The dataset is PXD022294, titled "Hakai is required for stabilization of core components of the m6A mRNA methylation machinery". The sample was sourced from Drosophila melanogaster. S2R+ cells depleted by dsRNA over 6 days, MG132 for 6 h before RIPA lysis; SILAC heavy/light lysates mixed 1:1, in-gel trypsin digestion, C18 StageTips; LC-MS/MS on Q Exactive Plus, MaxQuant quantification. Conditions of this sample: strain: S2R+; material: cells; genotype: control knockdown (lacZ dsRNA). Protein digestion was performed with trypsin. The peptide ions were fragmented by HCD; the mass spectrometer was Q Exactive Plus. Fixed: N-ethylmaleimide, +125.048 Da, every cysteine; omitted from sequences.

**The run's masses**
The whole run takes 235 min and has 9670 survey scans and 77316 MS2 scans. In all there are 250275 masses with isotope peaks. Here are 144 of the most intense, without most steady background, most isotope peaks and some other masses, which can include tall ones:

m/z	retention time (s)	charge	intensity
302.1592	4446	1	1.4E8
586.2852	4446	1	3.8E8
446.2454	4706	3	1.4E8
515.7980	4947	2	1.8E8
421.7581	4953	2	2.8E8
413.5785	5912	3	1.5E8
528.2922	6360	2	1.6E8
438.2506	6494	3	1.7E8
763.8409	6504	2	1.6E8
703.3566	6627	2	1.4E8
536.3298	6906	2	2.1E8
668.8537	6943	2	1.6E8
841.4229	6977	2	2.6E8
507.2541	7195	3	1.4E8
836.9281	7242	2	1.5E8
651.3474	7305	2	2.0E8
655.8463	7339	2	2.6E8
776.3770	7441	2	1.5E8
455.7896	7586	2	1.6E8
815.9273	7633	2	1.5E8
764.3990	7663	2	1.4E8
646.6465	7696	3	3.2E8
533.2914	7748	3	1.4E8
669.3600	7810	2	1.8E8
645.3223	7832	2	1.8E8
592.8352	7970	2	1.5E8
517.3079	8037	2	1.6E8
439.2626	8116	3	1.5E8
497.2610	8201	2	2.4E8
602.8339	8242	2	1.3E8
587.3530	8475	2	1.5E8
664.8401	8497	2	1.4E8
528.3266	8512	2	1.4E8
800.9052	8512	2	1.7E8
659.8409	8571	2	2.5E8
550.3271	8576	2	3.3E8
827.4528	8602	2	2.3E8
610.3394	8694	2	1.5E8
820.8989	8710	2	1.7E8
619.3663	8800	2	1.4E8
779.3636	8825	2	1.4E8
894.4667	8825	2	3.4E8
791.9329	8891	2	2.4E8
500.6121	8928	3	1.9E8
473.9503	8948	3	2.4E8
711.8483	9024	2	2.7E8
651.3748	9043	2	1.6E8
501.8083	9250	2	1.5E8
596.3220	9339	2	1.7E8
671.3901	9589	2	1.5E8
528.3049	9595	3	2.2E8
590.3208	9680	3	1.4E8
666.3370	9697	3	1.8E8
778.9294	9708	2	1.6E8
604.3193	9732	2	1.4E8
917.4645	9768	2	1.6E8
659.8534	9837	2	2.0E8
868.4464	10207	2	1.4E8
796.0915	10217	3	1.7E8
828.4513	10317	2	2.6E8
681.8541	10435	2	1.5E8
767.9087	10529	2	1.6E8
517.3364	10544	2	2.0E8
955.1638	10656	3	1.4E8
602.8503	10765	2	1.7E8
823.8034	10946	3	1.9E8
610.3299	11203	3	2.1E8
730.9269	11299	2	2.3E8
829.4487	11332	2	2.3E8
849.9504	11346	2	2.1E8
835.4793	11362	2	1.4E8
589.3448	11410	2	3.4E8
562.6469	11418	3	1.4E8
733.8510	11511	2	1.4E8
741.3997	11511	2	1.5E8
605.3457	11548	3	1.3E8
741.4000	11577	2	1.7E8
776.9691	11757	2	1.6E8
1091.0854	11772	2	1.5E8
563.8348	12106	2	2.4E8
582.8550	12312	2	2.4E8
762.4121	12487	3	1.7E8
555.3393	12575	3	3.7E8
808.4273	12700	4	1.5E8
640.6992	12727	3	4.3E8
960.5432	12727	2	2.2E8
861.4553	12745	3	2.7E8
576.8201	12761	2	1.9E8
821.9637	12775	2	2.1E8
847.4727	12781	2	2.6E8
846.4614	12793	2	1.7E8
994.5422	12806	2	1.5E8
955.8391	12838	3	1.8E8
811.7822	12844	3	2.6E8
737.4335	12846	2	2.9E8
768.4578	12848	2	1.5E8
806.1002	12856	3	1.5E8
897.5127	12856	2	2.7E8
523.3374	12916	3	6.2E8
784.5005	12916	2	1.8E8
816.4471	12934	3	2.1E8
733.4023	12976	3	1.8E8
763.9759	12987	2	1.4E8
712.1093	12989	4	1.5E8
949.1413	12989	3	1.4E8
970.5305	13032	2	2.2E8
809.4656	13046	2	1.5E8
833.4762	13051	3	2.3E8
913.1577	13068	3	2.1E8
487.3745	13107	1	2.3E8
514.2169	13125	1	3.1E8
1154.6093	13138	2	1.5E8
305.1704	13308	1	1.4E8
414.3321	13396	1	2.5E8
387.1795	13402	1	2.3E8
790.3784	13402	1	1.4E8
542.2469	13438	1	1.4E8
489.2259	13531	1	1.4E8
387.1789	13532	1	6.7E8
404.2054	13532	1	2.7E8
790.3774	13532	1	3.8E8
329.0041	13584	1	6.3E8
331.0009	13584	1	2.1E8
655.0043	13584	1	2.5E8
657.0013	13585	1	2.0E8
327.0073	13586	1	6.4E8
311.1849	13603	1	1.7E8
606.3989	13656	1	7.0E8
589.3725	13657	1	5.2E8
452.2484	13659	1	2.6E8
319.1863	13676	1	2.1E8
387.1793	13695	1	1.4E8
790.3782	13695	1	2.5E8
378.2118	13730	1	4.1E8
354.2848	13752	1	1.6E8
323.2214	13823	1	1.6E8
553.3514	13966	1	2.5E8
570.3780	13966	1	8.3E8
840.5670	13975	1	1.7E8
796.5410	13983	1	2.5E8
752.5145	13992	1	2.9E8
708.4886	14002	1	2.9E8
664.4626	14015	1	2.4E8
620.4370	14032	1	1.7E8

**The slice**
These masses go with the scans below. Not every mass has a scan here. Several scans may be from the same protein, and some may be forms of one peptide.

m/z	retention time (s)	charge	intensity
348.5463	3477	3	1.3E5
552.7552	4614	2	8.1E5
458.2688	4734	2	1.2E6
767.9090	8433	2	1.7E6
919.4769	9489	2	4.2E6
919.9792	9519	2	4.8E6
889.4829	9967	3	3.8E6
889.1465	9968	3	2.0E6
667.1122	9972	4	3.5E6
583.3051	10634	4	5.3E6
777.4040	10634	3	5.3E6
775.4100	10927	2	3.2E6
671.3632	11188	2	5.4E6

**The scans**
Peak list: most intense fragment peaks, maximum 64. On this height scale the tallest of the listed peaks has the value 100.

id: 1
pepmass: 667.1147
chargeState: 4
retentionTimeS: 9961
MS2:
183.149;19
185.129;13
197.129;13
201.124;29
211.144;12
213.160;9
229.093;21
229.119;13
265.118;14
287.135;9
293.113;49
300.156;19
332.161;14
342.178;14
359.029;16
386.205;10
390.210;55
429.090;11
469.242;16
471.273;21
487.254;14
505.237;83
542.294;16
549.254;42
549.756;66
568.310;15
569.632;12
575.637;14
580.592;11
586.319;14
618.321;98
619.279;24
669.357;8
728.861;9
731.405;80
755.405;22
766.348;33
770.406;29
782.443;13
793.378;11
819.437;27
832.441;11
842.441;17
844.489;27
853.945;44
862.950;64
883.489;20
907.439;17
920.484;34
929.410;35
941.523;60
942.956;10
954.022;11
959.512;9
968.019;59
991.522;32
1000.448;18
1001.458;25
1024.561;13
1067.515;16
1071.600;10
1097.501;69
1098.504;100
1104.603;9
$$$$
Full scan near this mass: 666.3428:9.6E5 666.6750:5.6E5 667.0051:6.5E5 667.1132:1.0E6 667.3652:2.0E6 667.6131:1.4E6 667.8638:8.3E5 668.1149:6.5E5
Candidates, best first: {"KQADVLDLVNRQEQSPLLLDSQR": "secure, 99%"}
Source protein: Midasin (Dmel\CG13185, A8DYB0)
Assigned peaks:
  390.210 y3
  505.237 y4
  618.321 y5
  731.405 y6
  844.489 y7
  471.273 y8^2
  842.441 y14^2
  542.294 b5
  770.406 b7
  883.489 b8
  755.405 b13^2
  819.437 b14^2
  862.950 b15^2
  575.637 b15^3
  968.019 b17^2
  1024.561 b18^2
  853.945 b15-18^2
  959.512 b17-17^2
  183.149 int. PL-28
  201.124 int. LD-28
  211.144 int. PL
  213.160 int. VL
  229.119 int. LD

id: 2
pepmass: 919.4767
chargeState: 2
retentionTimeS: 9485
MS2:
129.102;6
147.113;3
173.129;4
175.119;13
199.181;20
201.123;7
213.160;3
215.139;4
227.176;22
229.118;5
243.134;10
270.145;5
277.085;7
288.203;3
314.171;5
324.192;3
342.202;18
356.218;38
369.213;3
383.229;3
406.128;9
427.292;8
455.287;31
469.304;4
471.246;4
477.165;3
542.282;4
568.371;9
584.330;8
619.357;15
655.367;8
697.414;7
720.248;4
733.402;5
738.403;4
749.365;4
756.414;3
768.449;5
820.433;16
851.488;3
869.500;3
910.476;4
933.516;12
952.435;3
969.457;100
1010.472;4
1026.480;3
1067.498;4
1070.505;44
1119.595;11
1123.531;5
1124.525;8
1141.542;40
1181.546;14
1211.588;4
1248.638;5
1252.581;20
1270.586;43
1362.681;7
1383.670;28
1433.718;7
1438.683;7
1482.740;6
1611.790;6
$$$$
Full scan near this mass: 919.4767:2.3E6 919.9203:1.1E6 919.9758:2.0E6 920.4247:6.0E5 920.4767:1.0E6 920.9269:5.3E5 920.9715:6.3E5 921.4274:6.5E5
Candidates, best first: {"IIEVLEATPQNCQVR": "secure, 99%"}
Source protein: Midasin (Dmel\CG13185, A8DYB0)
Assigned peaks:
  175.119 y1
  969.457 y7
  1070.505 y8
  1141.542 y9
  1270.586 y10
  1383.670 y11
  1482.740 y12
  1611.790 y13
  227.176 b2
  356.218 b3
  455.287 b4
  568.371 b5
  697.414 b6
  768.449 b7
  869.500 b8
  952.435 y7-17
  1123.531 y9-18
  1124.525 y9-17
  1252.581 y10-18
  851.488 b8-18
  199.181 a2
  427.292 a4
  910.476 precursor-18^2
  213.160 int. VL
  215.139 int. IE-28
  229.118 int. EV
  243.134 int. IE
  270.145 int. ATP
  314.171 int. LEA
  324.192 int. IEV-18
  342.202 int. IEV
  471.246 int. EVLE
Probable co-eluting peptide: SISISVAGGGGGFGAAGGFGGR, 2+, precursor 919.96. Ions: b2 201.123, y9 749.365, y13 1067.498, y15 1181.546, y18 1438.683

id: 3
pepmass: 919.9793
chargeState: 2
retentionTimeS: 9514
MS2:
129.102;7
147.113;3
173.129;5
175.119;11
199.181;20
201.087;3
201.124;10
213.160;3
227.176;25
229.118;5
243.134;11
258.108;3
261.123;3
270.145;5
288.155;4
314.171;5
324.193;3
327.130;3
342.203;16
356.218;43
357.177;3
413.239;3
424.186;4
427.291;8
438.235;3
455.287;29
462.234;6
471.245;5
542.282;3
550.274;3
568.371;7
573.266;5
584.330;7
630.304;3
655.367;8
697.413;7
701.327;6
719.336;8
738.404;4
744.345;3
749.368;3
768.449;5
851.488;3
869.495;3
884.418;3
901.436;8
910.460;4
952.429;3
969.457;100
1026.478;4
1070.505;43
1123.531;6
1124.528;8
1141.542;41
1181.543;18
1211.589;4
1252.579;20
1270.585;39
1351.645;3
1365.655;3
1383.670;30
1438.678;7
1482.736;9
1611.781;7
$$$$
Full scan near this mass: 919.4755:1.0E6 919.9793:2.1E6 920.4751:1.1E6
Candidates, best first: {"IIEVLEATPQNCQVR as its M+1 isotope": "secure, 99%"}
Source protein: Midasin (Dmel\CG13185, A8DYB0)
Assigned peaks:
  175.119 y1
  630.304 y4
  744.345 y5
  969.457 y7
  1070.505 y8
  1141.542 y9
  1270.585 y10
  1383.670 y11
  1482.736 y12
  1611.781 y13
  227.176 b2
  356.218 b3
  455.287 b4
  568.371 b5
  697.413 b6
  768.449 b7
  869.495 b8
  952.429 y7-17
  1123.531 y9-18
  1252.579 y10-18
  1365.655 y11-18
  851.488 b8-18
  199.181 a2
  427.291 a4
  201.087 int. EA
  201.124 int. EV-28
  213.160 int. VL
  229.118 int. EV
  243.134 int. IE
  270.145 int. ATP
  314.171 int. LEA
  324.193 int. IEV-18
  342.203 int. IEV
  413.239 int. VLEA
  471.245 int. EVLE
  1124.528 y9-18+i

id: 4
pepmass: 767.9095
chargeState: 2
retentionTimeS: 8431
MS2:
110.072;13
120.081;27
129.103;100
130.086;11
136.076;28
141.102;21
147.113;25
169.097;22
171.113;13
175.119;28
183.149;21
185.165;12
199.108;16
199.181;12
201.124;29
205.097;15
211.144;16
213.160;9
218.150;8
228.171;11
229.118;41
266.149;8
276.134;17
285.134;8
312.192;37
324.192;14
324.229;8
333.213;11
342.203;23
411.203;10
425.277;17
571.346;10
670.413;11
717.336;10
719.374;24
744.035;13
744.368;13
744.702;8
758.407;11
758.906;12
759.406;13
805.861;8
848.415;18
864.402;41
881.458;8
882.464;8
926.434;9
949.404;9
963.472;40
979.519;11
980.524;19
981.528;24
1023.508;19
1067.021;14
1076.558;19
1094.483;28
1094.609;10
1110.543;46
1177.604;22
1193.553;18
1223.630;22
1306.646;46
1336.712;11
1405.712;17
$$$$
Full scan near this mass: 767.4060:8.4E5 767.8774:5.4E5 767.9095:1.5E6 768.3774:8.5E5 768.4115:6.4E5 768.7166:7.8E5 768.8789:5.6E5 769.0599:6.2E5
Candidates, best first: {"KVETLVFSCVQR as its M+1 isotope": "secure, 99%"}
Source protein: Midasin (Dmel\CG13185, A8DYB0)
Assigned peaks:
  175.119 y1
  717.336 y5
  864.402 y6
  963.472 y7
  1076.558 y8
  1177.604 y9
  1306.646 y10
  1405.712 y11
  228.171 b2
  571.346 b5
  670.413 b6
  211.144 b2-17
  758.407 precursor-18^2
  120.081 imm. F
  758.906 precursor-18^2+i
  759.406 precursor-18^2+2i

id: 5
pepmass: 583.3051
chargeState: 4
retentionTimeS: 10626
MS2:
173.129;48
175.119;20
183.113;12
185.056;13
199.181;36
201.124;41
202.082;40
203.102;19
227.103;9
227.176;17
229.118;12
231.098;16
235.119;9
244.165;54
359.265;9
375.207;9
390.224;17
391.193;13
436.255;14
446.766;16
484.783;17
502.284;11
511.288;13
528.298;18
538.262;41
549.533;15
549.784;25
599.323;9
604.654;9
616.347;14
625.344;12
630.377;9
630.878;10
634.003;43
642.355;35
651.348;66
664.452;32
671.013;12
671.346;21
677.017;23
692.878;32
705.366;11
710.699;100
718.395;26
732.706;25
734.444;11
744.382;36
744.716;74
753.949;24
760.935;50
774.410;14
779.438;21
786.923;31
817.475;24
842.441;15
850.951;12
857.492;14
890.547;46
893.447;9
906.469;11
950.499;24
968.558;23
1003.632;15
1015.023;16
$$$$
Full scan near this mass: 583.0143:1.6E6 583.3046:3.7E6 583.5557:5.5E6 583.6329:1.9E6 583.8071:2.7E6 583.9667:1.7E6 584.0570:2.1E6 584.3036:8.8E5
Candidates, best first: {"VTTEAQQHSVLDELKLFSER": "secure, 99%"}
Source protein: Midasin (Dmel\CG13185, A8DYB0)
Assigned peaks:
  175.119 y1
  391.193 y3
  538.262 y4
  651.348 y5
  779.438 y6
  390.224 y6^2
  446.766 y7^2
  511.288 y8^2
  625.344 y10^2
  718.395 y12^2
  786.923 y13^2
  850.951 y14^2
  950.499 y16^2
  634.003 y16^3
  1015.023 y17^2
  677.017 y17^3
  710.699 y18^3
  744.382 y19^3
  201.124 b2
  502.284 y8-18^2
  842.441 y14-17^2
  906.469 y15-17^2
  183.113 b2-18
  173.129 a2
  203.102 int. TT
  229.118 int. LD
  231.098 int. TE
  744.716 y19^3+i

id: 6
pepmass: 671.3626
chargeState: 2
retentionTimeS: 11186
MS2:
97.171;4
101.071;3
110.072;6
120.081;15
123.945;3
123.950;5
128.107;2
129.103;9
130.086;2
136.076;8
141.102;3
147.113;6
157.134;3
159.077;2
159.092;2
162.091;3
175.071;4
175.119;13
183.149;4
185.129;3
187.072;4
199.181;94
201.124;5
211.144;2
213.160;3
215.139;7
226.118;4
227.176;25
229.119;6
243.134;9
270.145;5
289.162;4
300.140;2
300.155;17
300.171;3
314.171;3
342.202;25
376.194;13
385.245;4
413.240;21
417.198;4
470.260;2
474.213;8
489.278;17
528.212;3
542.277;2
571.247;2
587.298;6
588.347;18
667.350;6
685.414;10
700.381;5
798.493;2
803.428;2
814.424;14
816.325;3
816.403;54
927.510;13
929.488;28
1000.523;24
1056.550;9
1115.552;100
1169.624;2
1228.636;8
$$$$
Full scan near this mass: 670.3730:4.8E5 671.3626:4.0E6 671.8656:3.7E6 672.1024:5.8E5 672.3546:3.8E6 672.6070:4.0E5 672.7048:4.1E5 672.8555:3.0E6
Candidates, best first: {"LIDALCVLSNR": "secure, 99%"}
Source protein: Midasin (Dmel\CG13185, A8DYB0)
Assigned peaks:
  175.119 y1
  289.162 y2
  376.194 y3
  489.278 y4
  588.347 y5
  816.403 y6
  929.488 y7
  1000.523 y8
  1115.552 y9
  1228.636 y10
  227.176 b2
  342.202 b3
  413.240 b4
  199.181 a2
  385.245 a4
  157.134 int. AL-28
  159.077 int. DA-28
  185.129 int. AL
  187.072 int. DA
  201.124 int. LS
  213.160 int. VL
  229.119 int. ID
  300.155 int. IDA
  528.212 int. DALC
Probable co-eluting peptide: SSLELNILACR, 2+, precursor 672.35. Ions: b2 175.071, b4 417.198, y3 474.213, y4 587.298, y5 700.381, y6 814.424, y7 927.510, y8 1056.550

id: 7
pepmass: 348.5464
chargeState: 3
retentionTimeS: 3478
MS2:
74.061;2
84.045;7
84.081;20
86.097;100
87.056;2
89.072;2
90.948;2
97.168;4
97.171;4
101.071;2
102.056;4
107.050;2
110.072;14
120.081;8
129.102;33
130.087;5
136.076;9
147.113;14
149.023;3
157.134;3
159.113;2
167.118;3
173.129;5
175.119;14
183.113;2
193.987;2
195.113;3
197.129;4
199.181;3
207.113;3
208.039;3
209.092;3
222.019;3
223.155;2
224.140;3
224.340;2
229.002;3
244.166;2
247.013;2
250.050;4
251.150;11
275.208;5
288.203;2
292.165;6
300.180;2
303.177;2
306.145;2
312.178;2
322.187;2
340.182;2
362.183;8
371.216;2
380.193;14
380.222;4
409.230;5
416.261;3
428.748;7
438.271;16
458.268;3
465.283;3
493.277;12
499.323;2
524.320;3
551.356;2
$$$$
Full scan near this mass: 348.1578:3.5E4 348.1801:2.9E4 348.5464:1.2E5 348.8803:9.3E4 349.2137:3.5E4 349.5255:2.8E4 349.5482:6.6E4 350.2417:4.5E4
Candidates, best first: {"HLEIIYKK": "secure, 99%"}
Source protein: Midasin (Dmel\CG13185, A8DYB0)
Assigned peaks:
  147.113 y1
  74.061 y1^2
  275.208 y2
  438.271 y3
  551.356 y4
  251.150 b2
  380.193 b3
  493.277 b4
  129.102 y1-18
  130.087 y1-17
  362.183 b3-18
  223.155 a2
  465.283 a4
  292.165 int. YK
  84.045 imm. E-18
  84.081 imm. K-17
  86.097 imm. L/I
  102.056 imm. E
  110.072 imm. H
  136.076 imm. Y

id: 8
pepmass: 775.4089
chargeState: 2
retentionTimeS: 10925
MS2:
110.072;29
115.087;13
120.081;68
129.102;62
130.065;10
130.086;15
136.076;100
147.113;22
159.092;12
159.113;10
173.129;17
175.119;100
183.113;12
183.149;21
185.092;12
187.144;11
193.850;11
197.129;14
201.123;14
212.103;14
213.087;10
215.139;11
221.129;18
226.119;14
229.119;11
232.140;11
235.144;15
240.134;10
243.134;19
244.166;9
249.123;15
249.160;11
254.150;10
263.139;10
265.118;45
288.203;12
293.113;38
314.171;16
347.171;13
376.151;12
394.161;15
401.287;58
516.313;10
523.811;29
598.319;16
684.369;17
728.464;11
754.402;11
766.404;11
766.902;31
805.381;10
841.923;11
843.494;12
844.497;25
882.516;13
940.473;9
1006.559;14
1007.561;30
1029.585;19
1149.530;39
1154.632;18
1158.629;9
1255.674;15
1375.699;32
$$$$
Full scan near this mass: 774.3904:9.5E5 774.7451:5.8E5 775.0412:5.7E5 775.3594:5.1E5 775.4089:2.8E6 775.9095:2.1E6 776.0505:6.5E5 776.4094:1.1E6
Candidates, best first: {"GGPYEFNLRDILR": "secure, 99%"}
Source protein: Midasin (Dmel\CG13185, A8DYB0)
Assigned peaks:
  175.119 y1
  288.203 y2
  401.287 y3
  516.313 y4
  523.811 y8^2
  212.103 b3
  1149.530 b10
  1375.699 b12
  882.516 y7-17
  1029.585 y8-17
  1158.629 y9-17
  766.404 precursor-18^2
  766.902 precursor-17^2
  201.123 int. DI-28
  229.119 int. DI
  265.118 int. YE-28
  293.113 int. YE
  120.081 imm. F
  136.076 imm. Y

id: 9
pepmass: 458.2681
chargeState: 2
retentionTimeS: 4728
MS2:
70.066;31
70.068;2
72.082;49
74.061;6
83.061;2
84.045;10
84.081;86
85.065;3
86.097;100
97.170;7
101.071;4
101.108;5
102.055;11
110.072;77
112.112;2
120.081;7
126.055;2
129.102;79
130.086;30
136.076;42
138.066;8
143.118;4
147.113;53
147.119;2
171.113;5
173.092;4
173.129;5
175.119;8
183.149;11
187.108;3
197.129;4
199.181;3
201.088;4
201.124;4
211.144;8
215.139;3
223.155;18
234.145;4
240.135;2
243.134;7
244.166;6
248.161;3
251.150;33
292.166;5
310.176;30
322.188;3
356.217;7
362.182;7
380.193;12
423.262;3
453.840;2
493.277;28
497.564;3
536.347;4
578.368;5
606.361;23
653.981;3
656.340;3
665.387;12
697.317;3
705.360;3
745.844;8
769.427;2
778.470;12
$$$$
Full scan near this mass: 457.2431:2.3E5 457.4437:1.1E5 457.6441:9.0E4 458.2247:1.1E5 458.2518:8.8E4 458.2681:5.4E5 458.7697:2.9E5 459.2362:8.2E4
Compared with scan 7, the neutral mass is about 128.10 Da lighter. Recurring here: that scan's b2, b3, b4 and y1. Moved by the same mass: that scan's y3 to 310.176 (y2 here), y4 to 423.262 (y3 here).
Candidates, best first: {"HLEIIYK": "secure, 99%"}
Source protein: Midasin (Dmel\CG13185, A8DYB0)
Assigned peaks:
  147.113 y1
  310.176 y2
  423.262 y3
  536.347 y4
  665.387 y5
  778.470 y6
  251.150 b2
  380.193 b3
  493.277 b4
  606.361 b5
  769.427 b6
  129.102 y1-18
  130.086 y1-17
  292.166 y2-18
  362.182 b3-18
  223.155 a2
  578.368 a5
  215.139 int. LE-28
  243.134 int. LE
  356.217 int. LEI
  84.045 imm. E-18
  84.081 imm. K-17
  86.097 imm. L/I
  101.108 imm. K
  102.055 imm. E
  110.072 imm. H
  136.076 imm. Y

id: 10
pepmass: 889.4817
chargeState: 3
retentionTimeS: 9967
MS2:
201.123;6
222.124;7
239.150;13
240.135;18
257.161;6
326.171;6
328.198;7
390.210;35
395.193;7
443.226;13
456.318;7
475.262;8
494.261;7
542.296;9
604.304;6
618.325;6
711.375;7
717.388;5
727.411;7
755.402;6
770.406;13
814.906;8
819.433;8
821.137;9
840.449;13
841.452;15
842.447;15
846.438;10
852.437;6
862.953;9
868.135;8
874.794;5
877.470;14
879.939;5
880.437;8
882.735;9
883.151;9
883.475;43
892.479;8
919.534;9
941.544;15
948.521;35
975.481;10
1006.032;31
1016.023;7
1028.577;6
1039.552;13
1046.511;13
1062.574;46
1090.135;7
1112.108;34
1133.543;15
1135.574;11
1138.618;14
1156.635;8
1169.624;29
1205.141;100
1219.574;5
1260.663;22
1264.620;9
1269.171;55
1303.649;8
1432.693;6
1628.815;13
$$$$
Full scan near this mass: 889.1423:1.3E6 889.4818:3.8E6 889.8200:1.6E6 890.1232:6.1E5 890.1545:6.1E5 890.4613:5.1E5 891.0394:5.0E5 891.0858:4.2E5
Candidates, best first: {"KQADVLDLVNRQEQSPLLLDSQR as its M+1 isotope": "secure, 99%"}
Source protein: Midasin (Dmel\CG13185, A8DYB0)
Assigned peaks:
  390.210 y3
  618.325 y5
  941.544 y8
  1028.577 y9
  1156.635 y10
  842.447 y14^2
  948.521 y16^2
  1006.032 y17^2
  1062.574 y18^2
  1112.108 y19^2
  1169.624 y20^2
  1205.141 y21^2
  1269.171 y22^2
  257.161 b2
  328.198 b3
  443.226 b4
  542.296 b5
  770.406 b7
  755.402 b13^2
  819.433 b14^2
  862.953 b15^2
  1138.618 b20^2
  1260.663 y22-17^2
  239.150 b2-18
  240.135 b2-17
  883.151 precursor-18^3

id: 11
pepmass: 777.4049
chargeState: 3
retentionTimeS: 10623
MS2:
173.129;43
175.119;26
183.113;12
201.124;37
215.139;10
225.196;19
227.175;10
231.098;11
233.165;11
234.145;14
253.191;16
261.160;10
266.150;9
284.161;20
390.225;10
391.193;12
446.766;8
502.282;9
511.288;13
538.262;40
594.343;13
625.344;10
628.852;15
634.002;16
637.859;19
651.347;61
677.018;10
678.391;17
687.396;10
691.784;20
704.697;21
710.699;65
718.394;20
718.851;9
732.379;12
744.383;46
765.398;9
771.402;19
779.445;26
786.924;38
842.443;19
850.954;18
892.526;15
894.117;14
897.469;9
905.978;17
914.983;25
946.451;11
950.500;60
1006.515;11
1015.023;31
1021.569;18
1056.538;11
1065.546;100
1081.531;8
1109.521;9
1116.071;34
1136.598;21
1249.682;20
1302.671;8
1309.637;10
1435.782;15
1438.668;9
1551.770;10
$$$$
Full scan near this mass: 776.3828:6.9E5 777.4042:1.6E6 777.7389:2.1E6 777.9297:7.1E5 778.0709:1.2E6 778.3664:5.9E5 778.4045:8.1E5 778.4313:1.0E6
Same neutral mass as scan 5, at another charge and at about the same time. Shared peaks include scan 5's y12^2, y13^2, y14^2, y16^2, y17^2, y17^3, y18^3 and y19^3.
Candidates, best first: {"VTTEAQQHSVLDELKLFSER": "secure, 99%"}
Source protein: Midasin (Dmel\CG13185, A8DYB0)
Assigned peaks:
  175.119 y1
  391.193 y3
  538.262 y4
  651.347 y5
  779.445 y6
  390.225 y6^2
  892.526 y7
  446.766 y7^2
  1021.569 y8
  511.288 y8^2
  1136.598 y9
  1249.682 y10
  625.344 y10^2
  1435.782 y12
  718.394 y12^2
  786.924 y13^2
  850.954 y14^2
  914.983 y15^2
  950.500 y16^2
  1015.023 y17^2
  677.018 y17^3
  1065.546 y18^2
  710.699 y18^3
  1116.071 y19^2
  744.383 y19^3
  201.124 b2
  1081.531 b10
  1309.637 b12
  1551.770 b14
  502.282 y8-18^2
  842.443 y14-17^2
  905.978 y15-18^2
  1006.515 y17-17^2
  1056.538 y18-18^2
  183.113 b2-18
  284.161 b3-18
  173.129 a2
  771.402 precursor-18^3
  231.098 int. TE
  233.165 int. LF-28
  261.160 int. LF

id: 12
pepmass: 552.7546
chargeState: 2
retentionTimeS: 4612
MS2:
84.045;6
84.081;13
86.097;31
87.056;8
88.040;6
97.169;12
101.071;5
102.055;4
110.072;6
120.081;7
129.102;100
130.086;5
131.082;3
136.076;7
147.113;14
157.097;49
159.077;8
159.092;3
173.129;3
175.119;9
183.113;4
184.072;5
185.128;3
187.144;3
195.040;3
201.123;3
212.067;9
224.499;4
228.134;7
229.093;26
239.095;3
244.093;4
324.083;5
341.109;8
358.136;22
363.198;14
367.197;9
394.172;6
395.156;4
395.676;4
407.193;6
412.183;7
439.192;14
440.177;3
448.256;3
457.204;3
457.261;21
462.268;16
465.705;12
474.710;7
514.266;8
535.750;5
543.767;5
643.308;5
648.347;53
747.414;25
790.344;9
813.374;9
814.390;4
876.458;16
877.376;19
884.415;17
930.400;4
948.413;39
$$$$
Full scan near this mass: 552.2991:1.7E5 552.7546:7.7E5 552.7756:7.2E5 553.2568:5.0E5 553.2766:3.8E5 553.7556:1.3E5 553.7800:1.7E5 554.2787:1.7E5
Candidates, best first: {"GVASM(ox)EFGYK": "secure, 99%"}
Source protein: Midasin (Dmel\CG13185, A8DYB0)
Assigned peaks:
  147.113 y1
  367.197 y3
  514.266 y4
  643.308 y5
  790.344 y6
  395.676 y6^2
  877.376 y7
  439.192 y7^2
  948.413 y8
  474.710 y8^2
  157.097 b2
  228.134 b3
  130.086 y1-17
  813.374 y7-64
  407.193 y7-64^2
  884.415 y8-64
  930.400 y8-18
  465.705 y8-18^2
  129.102 a2
  131.082 int. AS-28
  159.077 int. AS
  84.045 imm. E-18
  84.081 imm. K-17
  102.055 imm. E
  120.081 imm. F
  136.076 imm. Y
Probable co-eluting peptide: NNEVWVSTR, 2+, precursor 552.78. Ions: y1 175.119, b2 229.093, b3 358.136, y3 363.198, b4 457.204, y4 462.268, y5 648.347, y6 747.414, y7 876.458

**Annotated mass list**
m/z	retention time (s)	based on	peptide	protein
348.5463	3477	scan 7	HLEIIYKK	Midasin (A8DYB0)
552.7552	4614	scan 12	GVASM(ox)EFGYK	Midasin (A8DYB0)
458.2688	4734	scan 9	HLEIIYK	Midasin (A8DYB0)
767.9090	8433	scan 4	KVETLVFSCVQR as its M+1 isotope	Midasin (A8DYB0)
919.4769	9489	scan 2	IIEVLEATPQNCQVR	Midasin (A8DYB0)
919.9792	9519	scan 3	IIEVLEATPQNCQVR as its M+1 isotope	Midasin (A8DYB0)
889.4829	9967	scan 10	KQADVLDLVNRQEQSPLLLDSQR as its M+1 isotope	Midasin (A8DYB0)
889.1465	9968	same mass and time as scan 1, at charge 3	KQADVLDLVNRQEQSPLLLDSQR	Midasin (A8DYB0)
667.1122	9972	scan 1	KQADVLDLVNRQEQSPLLLDSQR	Midasin (A8DYB0)
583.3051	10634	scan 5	VTTEAQQHSVLDELKLFSER	Midasin (A8DYB0)
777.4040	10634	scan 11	VTTEAQQHSVLDELKLFSER	Midasin (A8DYB0)
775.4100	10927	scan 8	GGPYEFNLRDILR	Midasin (A8DYB0)
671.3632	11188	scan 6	LIDALCVLSNR	Midasin (A8DYB0)

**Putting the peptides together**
- Scans 1, 2, 3, 4, 5, 6, 7, 8, 9, 10, 11 and 12: 9 peptides of Midasin (Dmel\CG13185, A8DYB0). These scans cover residues 2022-2044, 2138-2160, 2189-2199, 2222-2240, 2267-2286 and 2293-2307 of its 5526 residues.